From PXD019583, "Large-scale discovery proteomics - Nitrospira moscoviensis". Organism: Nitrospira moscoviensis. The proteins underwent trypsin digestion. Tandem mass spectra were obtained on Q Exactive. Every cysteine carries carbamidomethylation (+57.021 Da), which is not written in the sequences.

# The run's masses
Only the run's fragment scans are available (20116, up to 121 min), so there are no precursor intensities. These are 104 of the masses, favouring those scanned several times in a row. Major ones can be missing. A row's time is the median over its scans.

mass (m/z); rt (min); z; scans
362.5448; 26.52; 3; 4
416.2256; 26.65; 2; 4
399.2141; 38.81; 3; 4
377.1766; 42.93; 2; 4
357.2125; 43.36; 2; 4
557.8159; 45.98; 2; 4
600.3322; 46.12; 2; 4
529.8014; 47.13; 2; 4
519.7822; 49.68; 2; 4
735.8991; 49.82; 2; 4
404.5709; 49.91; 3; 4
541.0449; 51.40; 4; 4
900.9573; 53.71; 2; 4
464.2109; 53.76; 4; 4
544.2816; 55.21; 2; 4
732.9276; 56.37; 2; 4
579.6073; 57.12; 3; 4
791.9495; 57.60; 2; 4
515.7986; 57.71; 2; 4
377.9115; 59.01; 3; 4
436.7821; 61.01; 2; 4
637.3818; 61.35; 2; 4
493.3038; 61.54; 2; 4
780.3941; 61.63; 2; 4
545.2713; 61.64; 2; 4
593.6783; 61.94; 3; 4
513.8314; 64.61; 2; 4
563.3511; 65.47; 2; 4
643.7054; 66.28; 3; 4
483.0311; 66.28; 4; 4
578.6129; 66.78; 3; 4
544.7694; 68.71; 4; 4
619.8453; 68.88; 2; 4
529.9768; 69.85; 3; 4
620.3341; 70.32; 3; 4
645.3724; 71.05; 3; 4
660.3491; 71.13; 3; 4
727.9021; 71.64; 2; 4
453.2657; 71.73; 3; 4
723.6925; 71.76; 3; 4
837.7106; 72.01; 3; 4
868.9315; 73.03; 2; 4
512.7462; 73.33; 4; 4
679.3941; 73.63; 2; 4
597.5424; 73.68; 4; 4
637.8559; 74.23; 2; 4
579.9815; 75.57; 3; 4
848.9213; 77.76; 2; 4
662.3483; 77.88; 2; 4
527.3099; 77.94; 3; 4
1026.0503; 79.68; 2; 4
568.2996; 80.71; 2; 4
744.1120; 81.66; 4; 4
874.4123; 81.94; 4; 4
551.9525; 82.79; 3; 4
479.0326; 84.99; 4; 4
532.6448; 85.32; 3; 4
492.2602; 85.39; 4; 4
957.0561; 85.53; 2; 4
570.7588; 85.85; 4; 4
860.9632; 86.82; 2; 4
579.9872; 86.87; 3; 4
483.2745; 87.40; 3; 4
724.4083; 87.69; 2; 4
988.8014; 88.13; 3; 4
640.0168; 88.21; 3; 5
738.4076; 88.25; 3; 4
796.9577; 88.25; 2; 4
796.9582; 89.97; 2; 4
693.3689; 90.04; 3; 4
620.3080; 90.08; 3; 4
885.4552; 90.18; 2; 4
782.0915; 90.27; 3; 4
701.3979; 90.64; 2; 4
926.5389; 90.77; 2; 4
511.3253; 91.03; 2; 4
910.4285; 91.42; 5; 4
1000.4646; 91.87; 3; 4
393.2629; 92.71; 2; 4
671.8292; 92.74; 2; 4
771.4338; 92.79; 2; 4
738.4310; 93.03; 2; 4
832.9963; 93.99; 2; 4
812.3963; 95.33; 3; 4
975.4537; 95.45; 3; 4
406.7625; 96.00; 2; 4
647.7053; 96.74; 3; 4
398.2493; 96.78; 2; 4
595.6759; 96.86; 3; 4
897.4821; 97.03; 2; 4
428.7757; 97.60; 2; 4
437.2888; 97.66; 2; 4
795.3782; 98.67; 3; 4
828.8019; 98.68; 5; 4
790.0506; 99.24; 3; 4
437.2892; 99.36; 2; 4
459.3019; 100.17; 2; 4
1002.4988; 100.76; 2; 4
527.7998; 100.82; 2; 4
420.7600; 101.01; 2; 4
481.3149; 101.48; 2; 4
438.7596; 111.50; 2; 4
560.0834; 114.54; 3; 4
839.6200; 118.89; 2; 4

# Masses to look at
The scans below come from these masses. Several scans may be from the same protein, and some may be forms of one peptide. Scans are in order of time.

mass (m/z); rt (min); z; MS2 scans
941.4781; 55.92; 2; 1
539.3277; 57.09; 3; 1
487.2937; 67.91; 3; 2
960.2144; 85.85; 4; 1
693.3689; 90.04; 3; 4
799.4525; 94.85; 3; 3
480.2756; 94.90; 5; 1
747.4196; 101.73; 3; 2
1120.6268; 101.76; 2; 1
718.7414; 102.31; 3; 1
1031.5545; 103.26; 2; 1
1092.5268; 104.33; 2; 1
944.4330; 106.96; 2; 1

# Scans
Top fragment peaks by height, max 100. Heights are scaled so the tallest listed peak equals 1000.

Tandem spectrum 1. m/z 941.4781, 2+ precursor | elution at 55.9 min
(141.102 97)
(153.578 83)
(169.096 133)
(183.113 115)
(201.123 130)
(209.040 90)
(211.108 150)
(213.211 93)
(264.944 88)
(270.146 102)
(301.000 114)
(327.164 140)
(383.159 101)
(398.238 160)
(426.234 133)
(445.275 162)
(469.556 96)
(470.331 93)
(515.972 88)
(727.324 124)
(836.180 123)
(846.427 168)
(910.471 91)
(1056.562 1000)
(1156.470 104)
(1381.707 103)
Best hit: EVGDPATGVPIGNTEANLK - 0.60 / another sequence or form - 0.40
Protein: Rubrerythrin (rbr, A0A0K2GJA4), if the peptide is right
Peak identities: y10 1056.562; y8 846.427; y4 445.275; b2-H2O 211.108; internal-PATG 327.164; internal-PATGV 426.234; internal-PA 169.096; a2 201.123; b8 727.324; internal-PAT 270.146; b4-H2O 383.159; internal-PA-CO 141.102

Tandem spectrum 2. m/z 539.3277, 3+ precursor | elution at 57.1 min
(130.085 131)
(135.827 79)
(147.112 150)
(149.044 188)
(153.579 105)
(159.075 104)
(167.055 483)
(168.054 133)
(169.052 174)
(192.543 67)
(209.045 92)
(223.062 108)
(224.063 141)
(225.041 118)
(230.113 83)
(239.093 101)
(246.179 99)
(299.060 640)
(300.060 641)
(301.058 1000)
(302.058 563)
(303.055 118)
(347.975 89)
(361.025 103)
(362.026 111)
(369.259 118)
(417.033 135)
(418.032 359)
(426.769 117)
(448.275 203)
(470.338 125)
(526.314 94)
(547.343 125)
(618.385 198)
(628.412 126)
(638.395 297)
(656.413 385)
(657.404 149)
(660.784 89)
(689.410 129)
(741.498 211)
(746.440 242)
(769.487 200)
Best hit: RVLLSSLTGAAVTTVK - 0.99
Protein: DNA-directed RNA polymerase subunit alpha (rpoA, A0A0K2G9L2)
Peak identities: b6 656.413; b6-H2O 638.395; y8 746.440; a7 741.498; y4 448.275; b7 769.487; y6 618.385; y1 147.112; y1-NH3 130.085; y7 689.410; a6 628.412; y5 547.343; b3 369.259; b8-H2O 2+ 426.769; y2 246.179; b11-H2O 2+ 526.314; internal-TGA 230.113

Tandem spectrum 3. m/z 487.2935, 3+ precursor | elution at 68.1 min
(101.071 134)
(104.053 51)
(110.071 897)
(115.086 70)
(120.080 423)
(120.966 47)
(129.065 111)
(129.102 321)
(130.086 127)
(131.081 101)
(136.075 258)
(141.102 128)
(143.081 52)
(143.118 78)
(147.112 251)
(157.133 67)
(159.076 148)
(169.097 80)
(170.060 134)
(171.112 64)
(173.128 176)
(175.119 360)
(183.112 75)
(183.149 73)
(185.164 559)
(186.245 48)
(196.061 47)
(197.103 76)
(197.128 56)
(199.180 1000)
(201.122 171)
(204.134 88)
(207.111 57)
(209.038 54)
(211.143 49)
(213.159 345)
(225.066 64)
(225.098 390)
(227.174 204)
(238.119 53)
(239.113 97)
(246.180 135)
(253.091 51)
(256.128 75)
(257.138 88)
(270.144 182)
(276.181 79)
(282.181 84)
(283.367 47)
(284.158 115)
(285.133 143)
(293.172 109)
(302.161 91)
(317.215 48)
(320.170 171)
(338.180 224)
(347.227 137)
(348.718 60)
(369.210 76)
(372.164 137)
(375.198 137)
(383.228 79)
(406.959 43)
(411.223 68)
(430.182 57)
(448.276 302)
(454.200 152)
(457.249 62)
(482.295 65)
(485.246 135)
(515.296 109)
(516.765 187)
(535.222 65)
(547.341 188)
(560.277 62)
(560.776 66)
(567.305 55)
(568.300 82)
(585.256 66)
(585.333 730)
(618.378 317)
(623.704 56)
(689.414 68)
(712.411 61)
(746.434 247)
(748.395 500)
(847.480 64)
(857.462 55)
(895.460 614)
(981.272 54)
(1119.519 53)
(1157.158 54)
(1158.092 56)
Compared with scan 2, this peptide measures about 156.10 Da lighter. The peaks in common include scan 2's y1, y2, y4, y5, y6, y7 and y8. Shifted by that mass: that scan's b3 to 213.159 (b2 here).
Best hit: VLLSSLTGAAVTTVK - 0.99
Protein: DNA-directed RNA polymerase subunit alpha (rpoA, A0A0K2G9L2)
Peak identities: a2 185.164; b2 213.159; y1-H2O 129.102; y6 618.378; y4 448.276; y1 147.112; y8 746.434; y5 547.341; y3 347.227; y2 246.180; y1-NH3 130.086; y11-H2O 2+ 515.296; y7 689.414; b5-H2O 482.295; y9 847.480
Looks chimeric with: LILSHFYPLAER, charge 3, m/z 486.94; its peaks: y1 175.119; b2 227.174; y3 375.198; y5 585.333; y6 748.395; y7 895.460

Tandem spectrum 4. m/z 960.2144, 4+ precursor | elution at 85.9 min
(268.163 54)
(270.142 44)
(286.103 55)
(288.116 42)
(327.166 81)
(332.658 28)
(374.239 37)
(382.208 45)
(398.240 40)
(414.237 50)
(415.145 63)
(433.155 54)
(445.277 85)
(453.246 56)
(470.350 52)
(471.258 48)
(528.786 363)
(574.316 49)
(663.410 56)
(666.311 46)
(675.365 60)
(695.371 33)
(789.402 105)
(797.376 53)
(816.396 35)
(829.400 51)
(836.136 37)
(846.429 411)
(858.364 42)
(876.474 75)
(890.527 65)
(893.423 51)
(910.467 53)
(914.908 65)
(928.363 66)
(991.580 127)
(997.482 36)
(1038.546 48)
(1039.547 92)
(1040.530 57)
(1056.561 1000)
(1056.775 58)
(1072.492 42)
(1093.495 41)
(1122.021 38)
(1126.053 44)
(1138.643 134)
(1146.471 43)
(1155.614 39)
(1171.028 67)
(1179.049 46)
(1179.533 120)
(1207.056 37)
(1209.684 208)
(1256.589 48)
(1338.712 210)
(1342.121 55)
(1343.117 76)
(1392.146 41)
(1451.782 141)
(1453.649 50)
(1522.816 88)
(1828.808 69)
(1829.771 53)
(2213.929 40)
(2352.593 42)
Best hit: DTSEAETGHAFGHLDFLKEVGDPATGVPIGNTEANLK - 0.90
Protein: Rubrerythrin (rbr, A0A0K2GJA4)
Peak identities: y10 1056.561; y8 846.429; y10 2+ 528.786; y7 789.402; y10-NH3 1039.547; y4 445.277; internal-PATG 327.166; b17 1828.808; b9 928.363; b17 2+ 914.908; b4-H2O 415.145; y6 675.365; b3-H2O 286.103; b26 2+ 1342.121; internal-PIG 268.163; b4 433.155; y8-NH3 829.400; b14 1453.649; internal-KEVG 414.237; y5 574.316; y9-H2O 2+ 471.258; y10-H2O 1038.546; b22 2+ 1179.049; internal-PIGN 382.208; internal-PAT 270.142; b11 1146.471; internal-SEA 288.116; b16 2+ 858.364; y3 374.239

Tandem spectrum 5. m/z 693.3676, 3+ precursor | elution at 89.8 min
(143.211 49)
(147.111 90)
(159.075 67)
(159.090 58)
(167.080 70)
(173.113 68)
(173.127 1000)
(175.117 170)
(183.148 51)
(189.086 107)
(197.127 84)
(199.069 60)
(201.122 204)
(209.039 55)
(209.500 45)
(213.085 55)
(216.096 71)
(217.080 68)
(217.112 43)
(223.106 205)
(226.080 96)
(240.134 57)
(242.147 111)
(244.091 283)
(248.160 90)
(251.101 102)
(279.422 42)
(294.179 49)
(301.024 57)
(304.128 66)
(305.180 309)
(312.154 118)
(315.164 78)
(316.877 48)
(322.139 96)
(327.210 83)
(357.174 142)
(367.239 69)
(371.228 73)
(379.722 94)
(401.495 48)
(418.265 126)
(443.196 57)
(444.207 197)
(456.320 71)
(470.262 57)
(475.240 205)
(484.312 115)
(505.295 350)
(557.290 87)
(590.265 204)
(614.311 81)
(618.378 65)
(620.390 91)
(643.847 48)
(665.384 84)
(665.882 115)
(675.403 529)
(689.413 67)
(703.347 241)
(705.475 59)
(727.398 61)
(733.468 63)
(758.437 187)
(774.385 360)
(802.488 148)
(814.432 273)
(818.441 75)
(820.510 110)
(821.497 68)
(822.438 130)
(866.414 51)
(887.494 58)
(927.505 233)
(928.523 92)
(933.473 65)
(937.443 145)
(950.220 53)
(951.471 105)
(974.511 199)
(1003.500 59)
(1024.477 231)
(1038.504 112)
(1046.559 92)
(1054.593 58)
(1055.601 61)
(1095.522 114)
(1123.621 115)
Best hit: SLNEIKEILSEM[+15.9949]GLSLGTK - 0.99
Protein: DNA-directed RNA polymerase subunit alpha (rpoA, A0A0K2G9L2)
Peak identities: a2 173.127; y7 675.403; y5 505.295; y3 305.180; b7 814.432; b8 927.505; b2 201.122; y10-CH4SO 974.511; b4 444.207; y8-CH4SO 758.437; internal-LNE 357.174; y8 822.438; y4 418.265; internal-IKEI 484.312; y10 1038.504; y9 951.471; y2 248.160; y1 147.111; b5 557.290; b3 315.164; internal-EIK 371.228; y9-H2O 933.473; y6 618.378; internal-LNEI 470.262
Looks chimeric with: LGRPPVLSYASYALDNWR, charge 3, m/z 693.36; its peaks: y1 175.117; b3 327.210; y3 475.240; y4 590.265; y5 703.347; b7 733.468; y6 774.385; y7 937.443; y8 1024.477; b10 1054.593; y9 1095.522

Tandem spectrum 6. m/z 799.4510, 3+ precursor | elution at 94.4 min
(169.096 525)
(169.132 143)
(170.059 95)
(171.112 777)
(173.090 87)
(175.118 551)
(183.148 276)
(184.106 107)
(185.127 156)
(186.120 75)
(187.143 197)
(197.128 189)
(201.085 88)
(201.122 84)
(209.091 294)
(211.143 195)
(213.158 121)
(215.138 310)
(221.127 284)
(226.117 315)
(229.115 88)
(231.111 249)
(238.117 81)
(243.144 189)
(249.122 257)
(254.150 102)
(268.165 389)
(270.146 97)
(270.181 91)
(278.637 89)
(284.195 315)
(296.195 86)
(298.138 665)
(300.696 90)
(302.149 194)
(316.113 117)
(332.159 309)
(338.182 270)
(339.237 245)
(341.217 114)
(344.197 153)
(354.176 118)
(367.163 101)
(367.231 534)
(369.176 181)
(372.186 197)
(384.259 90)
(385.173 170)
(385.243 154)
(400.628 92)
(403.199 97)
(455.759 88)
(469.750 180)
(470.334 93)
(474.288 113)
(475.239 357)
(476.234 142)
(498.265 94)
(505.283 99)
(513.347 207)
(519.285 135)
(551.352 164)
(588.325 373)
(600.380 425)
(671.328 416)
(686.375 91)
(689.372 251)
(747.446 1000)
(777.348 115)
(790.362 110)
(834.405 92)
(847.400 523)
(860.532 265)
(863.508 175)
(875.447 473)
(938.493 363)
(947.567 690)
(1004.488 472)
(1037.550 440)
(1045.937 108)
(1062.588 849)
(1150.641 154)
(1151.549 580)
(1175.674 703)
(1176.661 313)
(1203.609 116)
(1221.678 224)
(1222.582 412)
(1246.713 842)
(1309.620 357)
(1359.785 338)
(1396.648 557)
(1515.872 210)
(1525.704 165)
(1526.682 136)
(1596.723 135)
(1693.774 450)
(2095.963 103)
Best hit: NKEEGLPIGVIAIDSIFSPIKR - 0.99
Protein: DNA-directed RNA polymerase subunit alpha (rpoA, A0A0K2G9L2)
Peak identities: y6 747.446; y9 1062.588; y11 1246.713; y10 1175.674; y8 947.567; y1 175.118; internal-PIGV 367.231; b10 1037.550; y5 600.380; b6 671.328; internal-GLP 268.165; b9 938.493; y12 1359.785; b2-NH3 226.117; internal-FSP 332.159; y7 860.532; internal-PIK 339.237; b12 1221.678; y14 1515.872; y4 513.347; b3 372.186; b2 243.144; b9 2+ 469.750; y16 2+ 863.508; internal-PIGVIA 551.352; b11 1150.641; a3 344.197; b10 2+ 519.285; b3-H2O 354.176; internal-EEG 316.113; internal-GVIA 341.217; y8 2+ 474.288; internal-IGV 270.181; y5 2+ 300.696
Looks chimeric with: AVLTFTAPAESSAFEWTLHYR, charge 3, m/z 799.73; its peaks: b2 171.112; b3 284.195; y2 338.182; b4 385.243; y3 475.239; y4 588.325; y5 689.372; y6 875.447; y7 1004.488; y10 1309.620; y12 1525.704

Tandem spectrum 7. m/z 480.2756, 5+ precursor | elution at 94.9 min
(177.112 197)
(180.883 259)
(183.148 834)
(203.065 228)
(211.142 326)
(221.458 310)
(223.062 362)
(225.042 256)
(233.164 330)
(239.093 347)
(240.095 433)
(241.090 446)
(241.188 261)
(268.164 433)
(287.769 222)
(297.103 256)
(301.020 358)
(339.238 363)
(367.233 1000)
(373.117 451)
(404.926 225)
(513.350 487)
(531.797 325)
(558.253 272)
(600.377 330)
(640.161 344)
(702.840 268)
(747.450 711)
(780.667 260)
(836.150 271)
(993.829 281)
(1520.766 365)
Best hit: NKEEGLPIGVIAIDSIFSPIKR with an M+1 precursor - 0.60 / another sequence or form - 0.40
Protein: DNA-directed RNA polymerase subunit alpha (rpoA, A0A0K2G9L2), if the peptide is right
Peak identities: y6 747.450; y4 513.350; y5 600.377; y9 2+ 531.797; b5 558.253

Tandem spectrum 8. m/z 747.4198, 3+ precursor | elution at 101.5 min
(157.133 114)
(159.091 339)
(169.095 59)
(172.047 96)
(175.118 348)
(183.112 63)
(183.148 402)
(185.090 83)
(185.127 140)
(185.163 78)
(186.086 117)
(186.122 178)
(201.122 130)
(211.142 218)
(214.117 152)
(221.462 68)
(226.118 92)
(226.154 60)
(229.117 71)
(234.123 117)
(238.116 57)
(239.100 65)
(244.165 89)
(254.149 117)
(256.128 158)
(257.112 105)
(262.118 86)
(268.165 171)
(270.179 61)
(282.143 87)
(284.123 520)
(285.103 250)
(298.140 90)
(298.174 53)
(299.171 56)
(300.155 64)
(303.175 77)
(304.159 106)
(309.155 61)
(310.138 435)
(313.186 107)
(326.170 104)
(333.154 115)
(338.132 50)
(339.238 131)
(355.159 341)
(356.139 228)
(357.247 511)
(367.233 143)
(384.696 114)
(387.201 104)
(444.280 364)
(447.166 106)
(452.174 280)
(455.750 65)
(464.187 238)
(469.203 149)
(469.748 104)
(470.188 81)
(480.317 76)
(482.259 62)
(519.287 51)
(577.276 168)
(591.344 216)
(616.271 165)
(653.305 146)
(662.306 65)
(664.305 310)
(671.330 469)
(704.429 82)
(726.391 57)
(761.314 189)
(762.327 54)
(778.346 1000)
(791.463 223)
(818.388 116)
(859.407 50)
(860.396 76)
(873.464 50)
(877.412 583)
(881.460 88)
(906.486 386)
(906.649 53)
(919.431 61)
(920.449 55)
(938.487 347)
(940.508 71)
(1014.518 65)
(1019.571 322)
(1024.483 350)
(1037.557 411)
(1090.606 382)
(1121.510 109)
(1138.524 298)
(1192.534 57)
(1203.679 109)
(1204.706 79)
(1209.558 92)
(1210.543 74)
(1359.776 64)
Relative to scan 6, the neutral mass is about 156.09 Da lighter. Shared peaks include scan 6's b6, b9, b9 2+, b10 and b10 2+. Moved by the same mass: scan 6's y4 to 357.247 (y3 here), y5 to 444.280 (y4 here), y6 to 591.344 (y5 here), y7 to 704.429 (y6 here), y8 to 791.463 (y7 here).
Best hit: NKEEGLPIGVIAIDSIFSPIK - 0.99
Protein: DNA-directed RNA polymerase subunit alpha (rpoA, A0A0K2G9L2)
Peak identities: y3 357.247; b6 671.330; b10 1037.557; y8 906.486; y10 1090.606; y4 444.280; b9 938.487; b3-NH3 355.159; y9 1019.571; y7 791.463; y5 591.344; internal-GLP 268.165; internal-PIGV 367.233; y3-H2O 339.238; b7 2+ 384.696; y11 1203.679; b9 2+ 469.748; b2-NH3 226.118; b8 881.460; internal-EGL-H2O 282.143; y6 704.429; internal-PIGVI 480.317; y13 1359.776; internal-EGL 300.155; internal-IGV 270.179; internal-SPI 298.174; b10 2+ 519.287

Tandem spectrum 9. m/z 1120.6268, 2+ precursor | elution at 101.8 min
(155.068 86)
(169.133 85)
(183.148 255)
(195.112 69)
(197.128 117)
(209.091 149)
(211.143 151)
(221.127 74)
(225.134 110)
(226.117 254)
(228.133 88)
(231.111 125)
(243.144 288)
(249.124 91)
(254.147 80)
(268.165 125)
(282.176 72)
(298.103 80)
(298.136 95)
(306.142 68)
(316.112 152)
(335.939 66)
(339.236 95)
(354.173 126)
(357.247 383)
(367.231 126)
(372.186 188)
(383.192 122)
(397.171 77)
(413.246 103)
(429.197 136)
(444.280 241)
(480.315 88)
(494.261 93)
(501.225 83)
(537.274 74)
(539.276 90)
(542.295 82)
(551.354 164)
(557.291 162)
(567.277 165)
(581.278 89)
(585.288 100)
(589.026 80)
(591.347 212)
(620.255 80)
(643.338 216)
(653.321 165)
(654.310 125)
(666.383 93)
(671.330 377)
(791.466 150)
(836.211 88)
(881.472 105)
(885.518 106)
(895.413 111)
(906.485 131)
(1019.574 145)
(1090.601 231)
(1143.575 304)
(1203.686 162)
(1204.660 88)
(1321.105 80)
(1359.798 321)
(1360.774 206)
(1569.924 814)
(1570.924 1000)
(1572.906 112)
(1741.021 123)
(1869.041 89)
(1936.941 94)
The same neutral mass as scan 8, at another charge and at about the same time. The peaks in common include scan 8's y4, y5, y7, y8, y9, y10, y11 and y13.
Best hit: NKEEGLPIGVIAIDSIFSPIK - 0.99
Protein: DNA-directed RNA polymerase subunit alpha (rpoA, A0A0K2G9L2)
Peak identities: y15 isotope 1570.924; y15 1569.924; y3 357.247; b6 671.330; y13 1359.798; b2 243.144; internal-LP-CO 183.148; b2-NH3 226.117; y4 444.280; y10 1090.601; a6 643.338; y5 591.347; b3 372.186; b6-H2O 653.321; internal-PIGVIA 551.354; y11 1203.686; internal-EEG 316.112; internal-LP 211.143; y7 791.466; y9 1019.574; internal-EEGL 429.197; y8 906.485; internal-PIGV 367.231; b3-H2O 354.173; internal-GLP 268.165; b6-NH3 654.310; b2-H2O 225.134; b8 881.472; y3-H2O 339.236; y18 1869.041; internal-PIGVI 480.315; b12-NH3 1204.660; b4 501.225; internal-EEG-H2O 298.103

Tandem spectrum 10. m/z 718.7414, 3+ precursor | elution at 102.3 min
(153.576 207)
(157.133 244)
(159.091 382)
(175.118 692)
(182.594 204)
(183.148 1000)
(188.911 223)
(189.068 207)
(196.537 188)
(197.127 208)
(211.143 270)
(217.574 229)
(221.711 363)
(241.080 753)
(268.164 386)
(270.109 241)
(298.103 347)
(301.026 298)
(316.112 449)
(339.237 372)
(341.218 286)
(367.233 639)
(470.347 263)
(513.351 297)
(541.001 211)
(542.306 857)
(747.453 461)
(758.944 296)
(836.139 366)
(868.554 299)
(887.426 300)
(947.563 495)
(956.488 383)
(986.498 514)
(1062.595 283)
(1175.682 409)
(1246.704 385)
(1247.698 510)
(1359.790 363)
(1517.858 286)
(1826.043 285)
Compared with scan 6, the neutral mass is about 242.13 Da lighter. The peaks in common include that scan's y1, y4, y6, y8, y9, y10, y11 and y12.
Best hit: EEGLPIGVIAIDSIFSPIKR - 0.90
Protein: DNA-directed RNA polymerase subunit alpha (rpoA, A0A0K2G9L2)
Peak identities: b2-H2O 241.080; y1 175.118; internal-PIGV 367.233; y11 isotope 1247.698; y8 947.563; y6 747.453; b3 316.112; y10 1175.682; internal-GLP 268.164; y11 1246.704; internal-PIK 339.237; y12 1359.790; b3-H2O 298.103; y4 513.351; internal-GVIA 341.218; y9 1062.595

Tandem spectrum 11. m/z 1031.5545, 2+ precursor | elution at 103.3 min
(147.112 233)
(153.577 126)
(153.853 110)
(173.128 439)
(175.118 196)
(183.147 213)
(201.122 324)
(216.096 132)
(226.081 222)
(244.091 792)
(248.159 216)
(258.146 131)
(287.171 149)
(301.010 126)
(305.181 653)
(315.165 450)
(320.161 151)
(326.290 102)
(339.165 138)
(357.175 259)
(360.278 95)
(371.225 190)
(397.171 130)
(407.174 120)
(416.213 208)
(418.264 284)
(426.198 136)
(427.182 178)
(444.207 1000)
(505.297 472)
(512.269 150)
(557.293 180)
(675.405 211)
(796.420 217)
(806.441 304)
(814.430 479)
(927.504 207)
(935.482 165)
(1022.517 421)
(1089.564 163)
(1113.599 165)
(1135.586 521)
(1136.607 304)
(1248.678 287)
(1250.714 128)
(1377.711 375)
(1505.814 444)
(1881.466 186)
Against scan 5, this peptide measures about 15.99 Da lighter. Recurring here: scan 5's b7, b8, y1, y2, y3, y4, y5 and y7. Shifted by that mass: that scan's y8 to 806.441, y9 to 935.482, y10 to 1022.517.
Best hit: SLNEIKEILSEMGLSLGTK - 0.99
Protein: DNA-directed RNA polymerase subunit alpha (rpoA, A0A0K2G9L2)
Peak identities: b4 444.207; internal-NE 244.091; y3 305.181; y11 1135.586; b7 814.430; y5 505.297; b3 315.165; y14 1505.814; a2 173.128; y10 1022.517; y13 1377.711; b2 201.122; y8 806.441; y12 1248.678; y4 418.264; internal-LNE 357.175; y1 147.112; internal-NE-H2O 226.081; b7-H2O 796.420; y2 248.159; y7 675.405; a4 416.213; b8 927.504; internal-EIK 371.225; b5 557.293; b4-NH3 427.182; y9 935.482; a3 287.171; internal-LNE-H2O 339.165; b4-H2O 426.198; internal-NE-CO 216.096; internal-KE 258.146

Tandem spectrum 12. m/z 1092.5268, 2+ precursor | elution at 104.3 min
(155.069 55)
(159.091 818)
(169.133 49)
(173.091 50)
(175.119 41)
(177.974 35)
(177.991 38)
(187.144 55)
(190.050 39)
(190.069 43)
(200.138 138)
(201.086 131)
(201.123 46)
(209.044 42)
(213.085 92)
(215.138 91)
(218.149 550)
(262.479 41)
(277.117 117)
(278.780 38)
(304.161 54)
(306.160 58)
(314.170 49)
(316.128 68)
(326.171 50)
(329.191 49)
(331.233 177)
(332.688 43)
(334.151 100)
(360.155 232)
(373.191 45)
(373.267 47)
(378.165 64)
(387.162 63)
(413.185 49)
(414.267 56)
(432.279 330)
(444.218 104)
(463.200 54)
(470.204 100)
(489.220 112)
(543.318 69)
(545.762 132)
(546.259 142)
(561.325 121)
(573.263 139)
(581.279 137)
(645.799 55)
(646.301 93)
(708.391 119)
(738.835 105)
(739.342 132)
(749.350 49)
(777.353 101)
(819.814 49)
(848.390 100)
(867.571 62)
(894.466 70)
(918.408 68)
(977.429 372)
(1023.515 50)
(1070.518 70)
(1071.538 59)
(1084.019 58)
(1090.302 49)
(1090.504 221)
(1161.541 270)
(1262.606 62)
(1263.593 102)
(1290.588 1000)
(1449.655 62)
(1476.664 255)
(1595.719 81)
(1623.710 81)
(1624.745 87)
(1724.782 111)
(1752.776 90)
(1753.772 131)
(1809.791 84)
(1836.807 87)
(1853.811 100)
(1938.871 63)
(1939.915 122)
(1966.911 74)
Best hit: TARDEGFAELAEWFETLAK - 0.99
Protein: Rubrerythrin (rbr, A0A0K2GJA4)
Peak identities: b12 1290.588; imm W 159.091; y2 218.149; b9 977.429; y4 432.279; b11 1161.541; b13 1476.664; internal-FET-H2O 360.155; b10 1090.504; y3 331.233; b10 2+ isotope 546.259; b5 573.263; y2-H2O 200.138; b11 2+ 581.279; b13 2+ isotope 739.342; b10 2+ 545.762; internal-AE 201.086; b15 isotope 1753.772; y5 561.325; y6 708.391; internal-FE 277.117; b9 2+ 489.220; a15 1724.782; b13 2+ 738.835; b4 444.218; b7 777.353; internal-WF 334.151; b8 848.390; b16 1853.811; internal-TL 215.138; b15 1752.776; b16-NH3 1836.807; b17 1966.911; y7 894.466; y5-H2O 543.318; internal-EW 316.128; b16-H2O 2+ 918.408; internal-FET 378.165; internal-AEW 387.162; parent-NH3 2+ 1084.019; internal-WF-CO 306.160; y4-H2O 414.267; b12 2+ 645.799; internal-TL-CO 187.144; b2 173.091; y8 1023.515; a7 749.350; b3 329.191; internal-AEL 314.170; y2-NH3 201.123

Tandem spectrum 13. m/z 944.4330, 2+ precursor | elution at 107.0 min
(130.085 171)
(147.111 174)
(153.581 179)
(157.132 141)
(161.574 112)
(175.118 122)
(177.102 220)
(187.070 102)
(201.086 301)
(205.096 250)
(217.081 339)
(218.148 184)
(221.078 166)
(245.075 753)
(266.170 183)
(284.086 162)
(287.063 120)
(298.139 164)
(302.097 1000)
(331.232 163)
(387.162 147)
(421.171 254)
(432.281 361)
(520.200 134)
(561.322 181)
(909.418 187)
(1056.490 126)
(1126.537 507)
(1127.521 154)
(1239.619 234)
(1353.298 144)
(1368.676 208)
Relative to scan 12, the neutral mass is about 296.19 Da lighter. The peaks in common include that scan's y2, y3, y4 and y5.
Best hit: DEGFAELAEW[+31.9898]FETLAK - 0.85 / another sequence or form - 0.15
Protein: Rubrerythrin (rbr, A0A0K2GJA4)
Peak identities: b3 302.097; b2 245.075; y9 1126.537; y4 432.281; a2 217.081; internal-AE 201.086; internal-GF 205.096; y10 1239.619; internal-GF-CO 177.102; y2 218.148; y5 561.322; y1 147.111; y1-NH3 130.085; y3 331.232; b3-H2O 284.086; b5 520.200; internal-EG 187.070

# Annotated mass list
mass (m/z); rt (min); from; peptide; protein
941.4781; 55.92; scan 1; EVGDPATGVPIGNTEANLK (uncertain); rbr, if the peptide is right
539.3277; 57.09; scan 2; RVLLSSLTGAAVTTVK; rpoA
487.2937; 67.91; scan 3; VLLSSLTGAAVTTVK; rpoA
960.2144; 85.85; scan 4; DTSEAETGHAFGHLDFLKEVGDPATGVPIGNTEANLK; rbr
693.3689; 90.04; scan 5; SLNEIKEILSEM[+15.9949]GLSLGTK; rpoA
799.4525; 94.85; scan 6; NKEEGLPIGVIAIDSIFSPIKR; rpoA
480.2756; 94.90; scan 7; NKEEGLPIGVIAIDSIFSPIKR with an M+1 precursor (uncertain); rpoA, if the peptide is right
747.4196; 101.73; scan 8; NKEEGLPIGVIAIDSIFSPIK; rpoA
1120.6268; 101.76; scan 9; NKEEGLPIGVIAIDSIFSPIK; rpoA
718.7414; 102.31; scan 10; EEGLPIGVIAIDSIFSPIKR; rpoA
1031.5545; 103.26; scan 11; SLNEIKEILSEMGLSLGTK; rpoA
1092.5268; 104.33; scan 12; TARDEGFAELAEWFETLAK; rbr
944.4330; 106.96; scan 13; DEGFAELAEW[+31.9898]FETLAK; rbr

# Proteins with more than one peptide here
- Scans 2, 3, 5, 6, 8, 9, 10 and 11: 6 peptides of DNA-directed RNA polymerase subunit alpha (rpoA, A0A0K2G9L2). These scans cover residues 47-62, 159-180 and 301-319 of its 332 residues. Scan 7 may belong here too.
- Scans 4, 12 and 13: 3 peptides of Rubrerythrin (rbr, A0A0K2GJA4). These scans cover residues 49-85 and 105-123 of its 141 residues. Scan 1 may belong here too.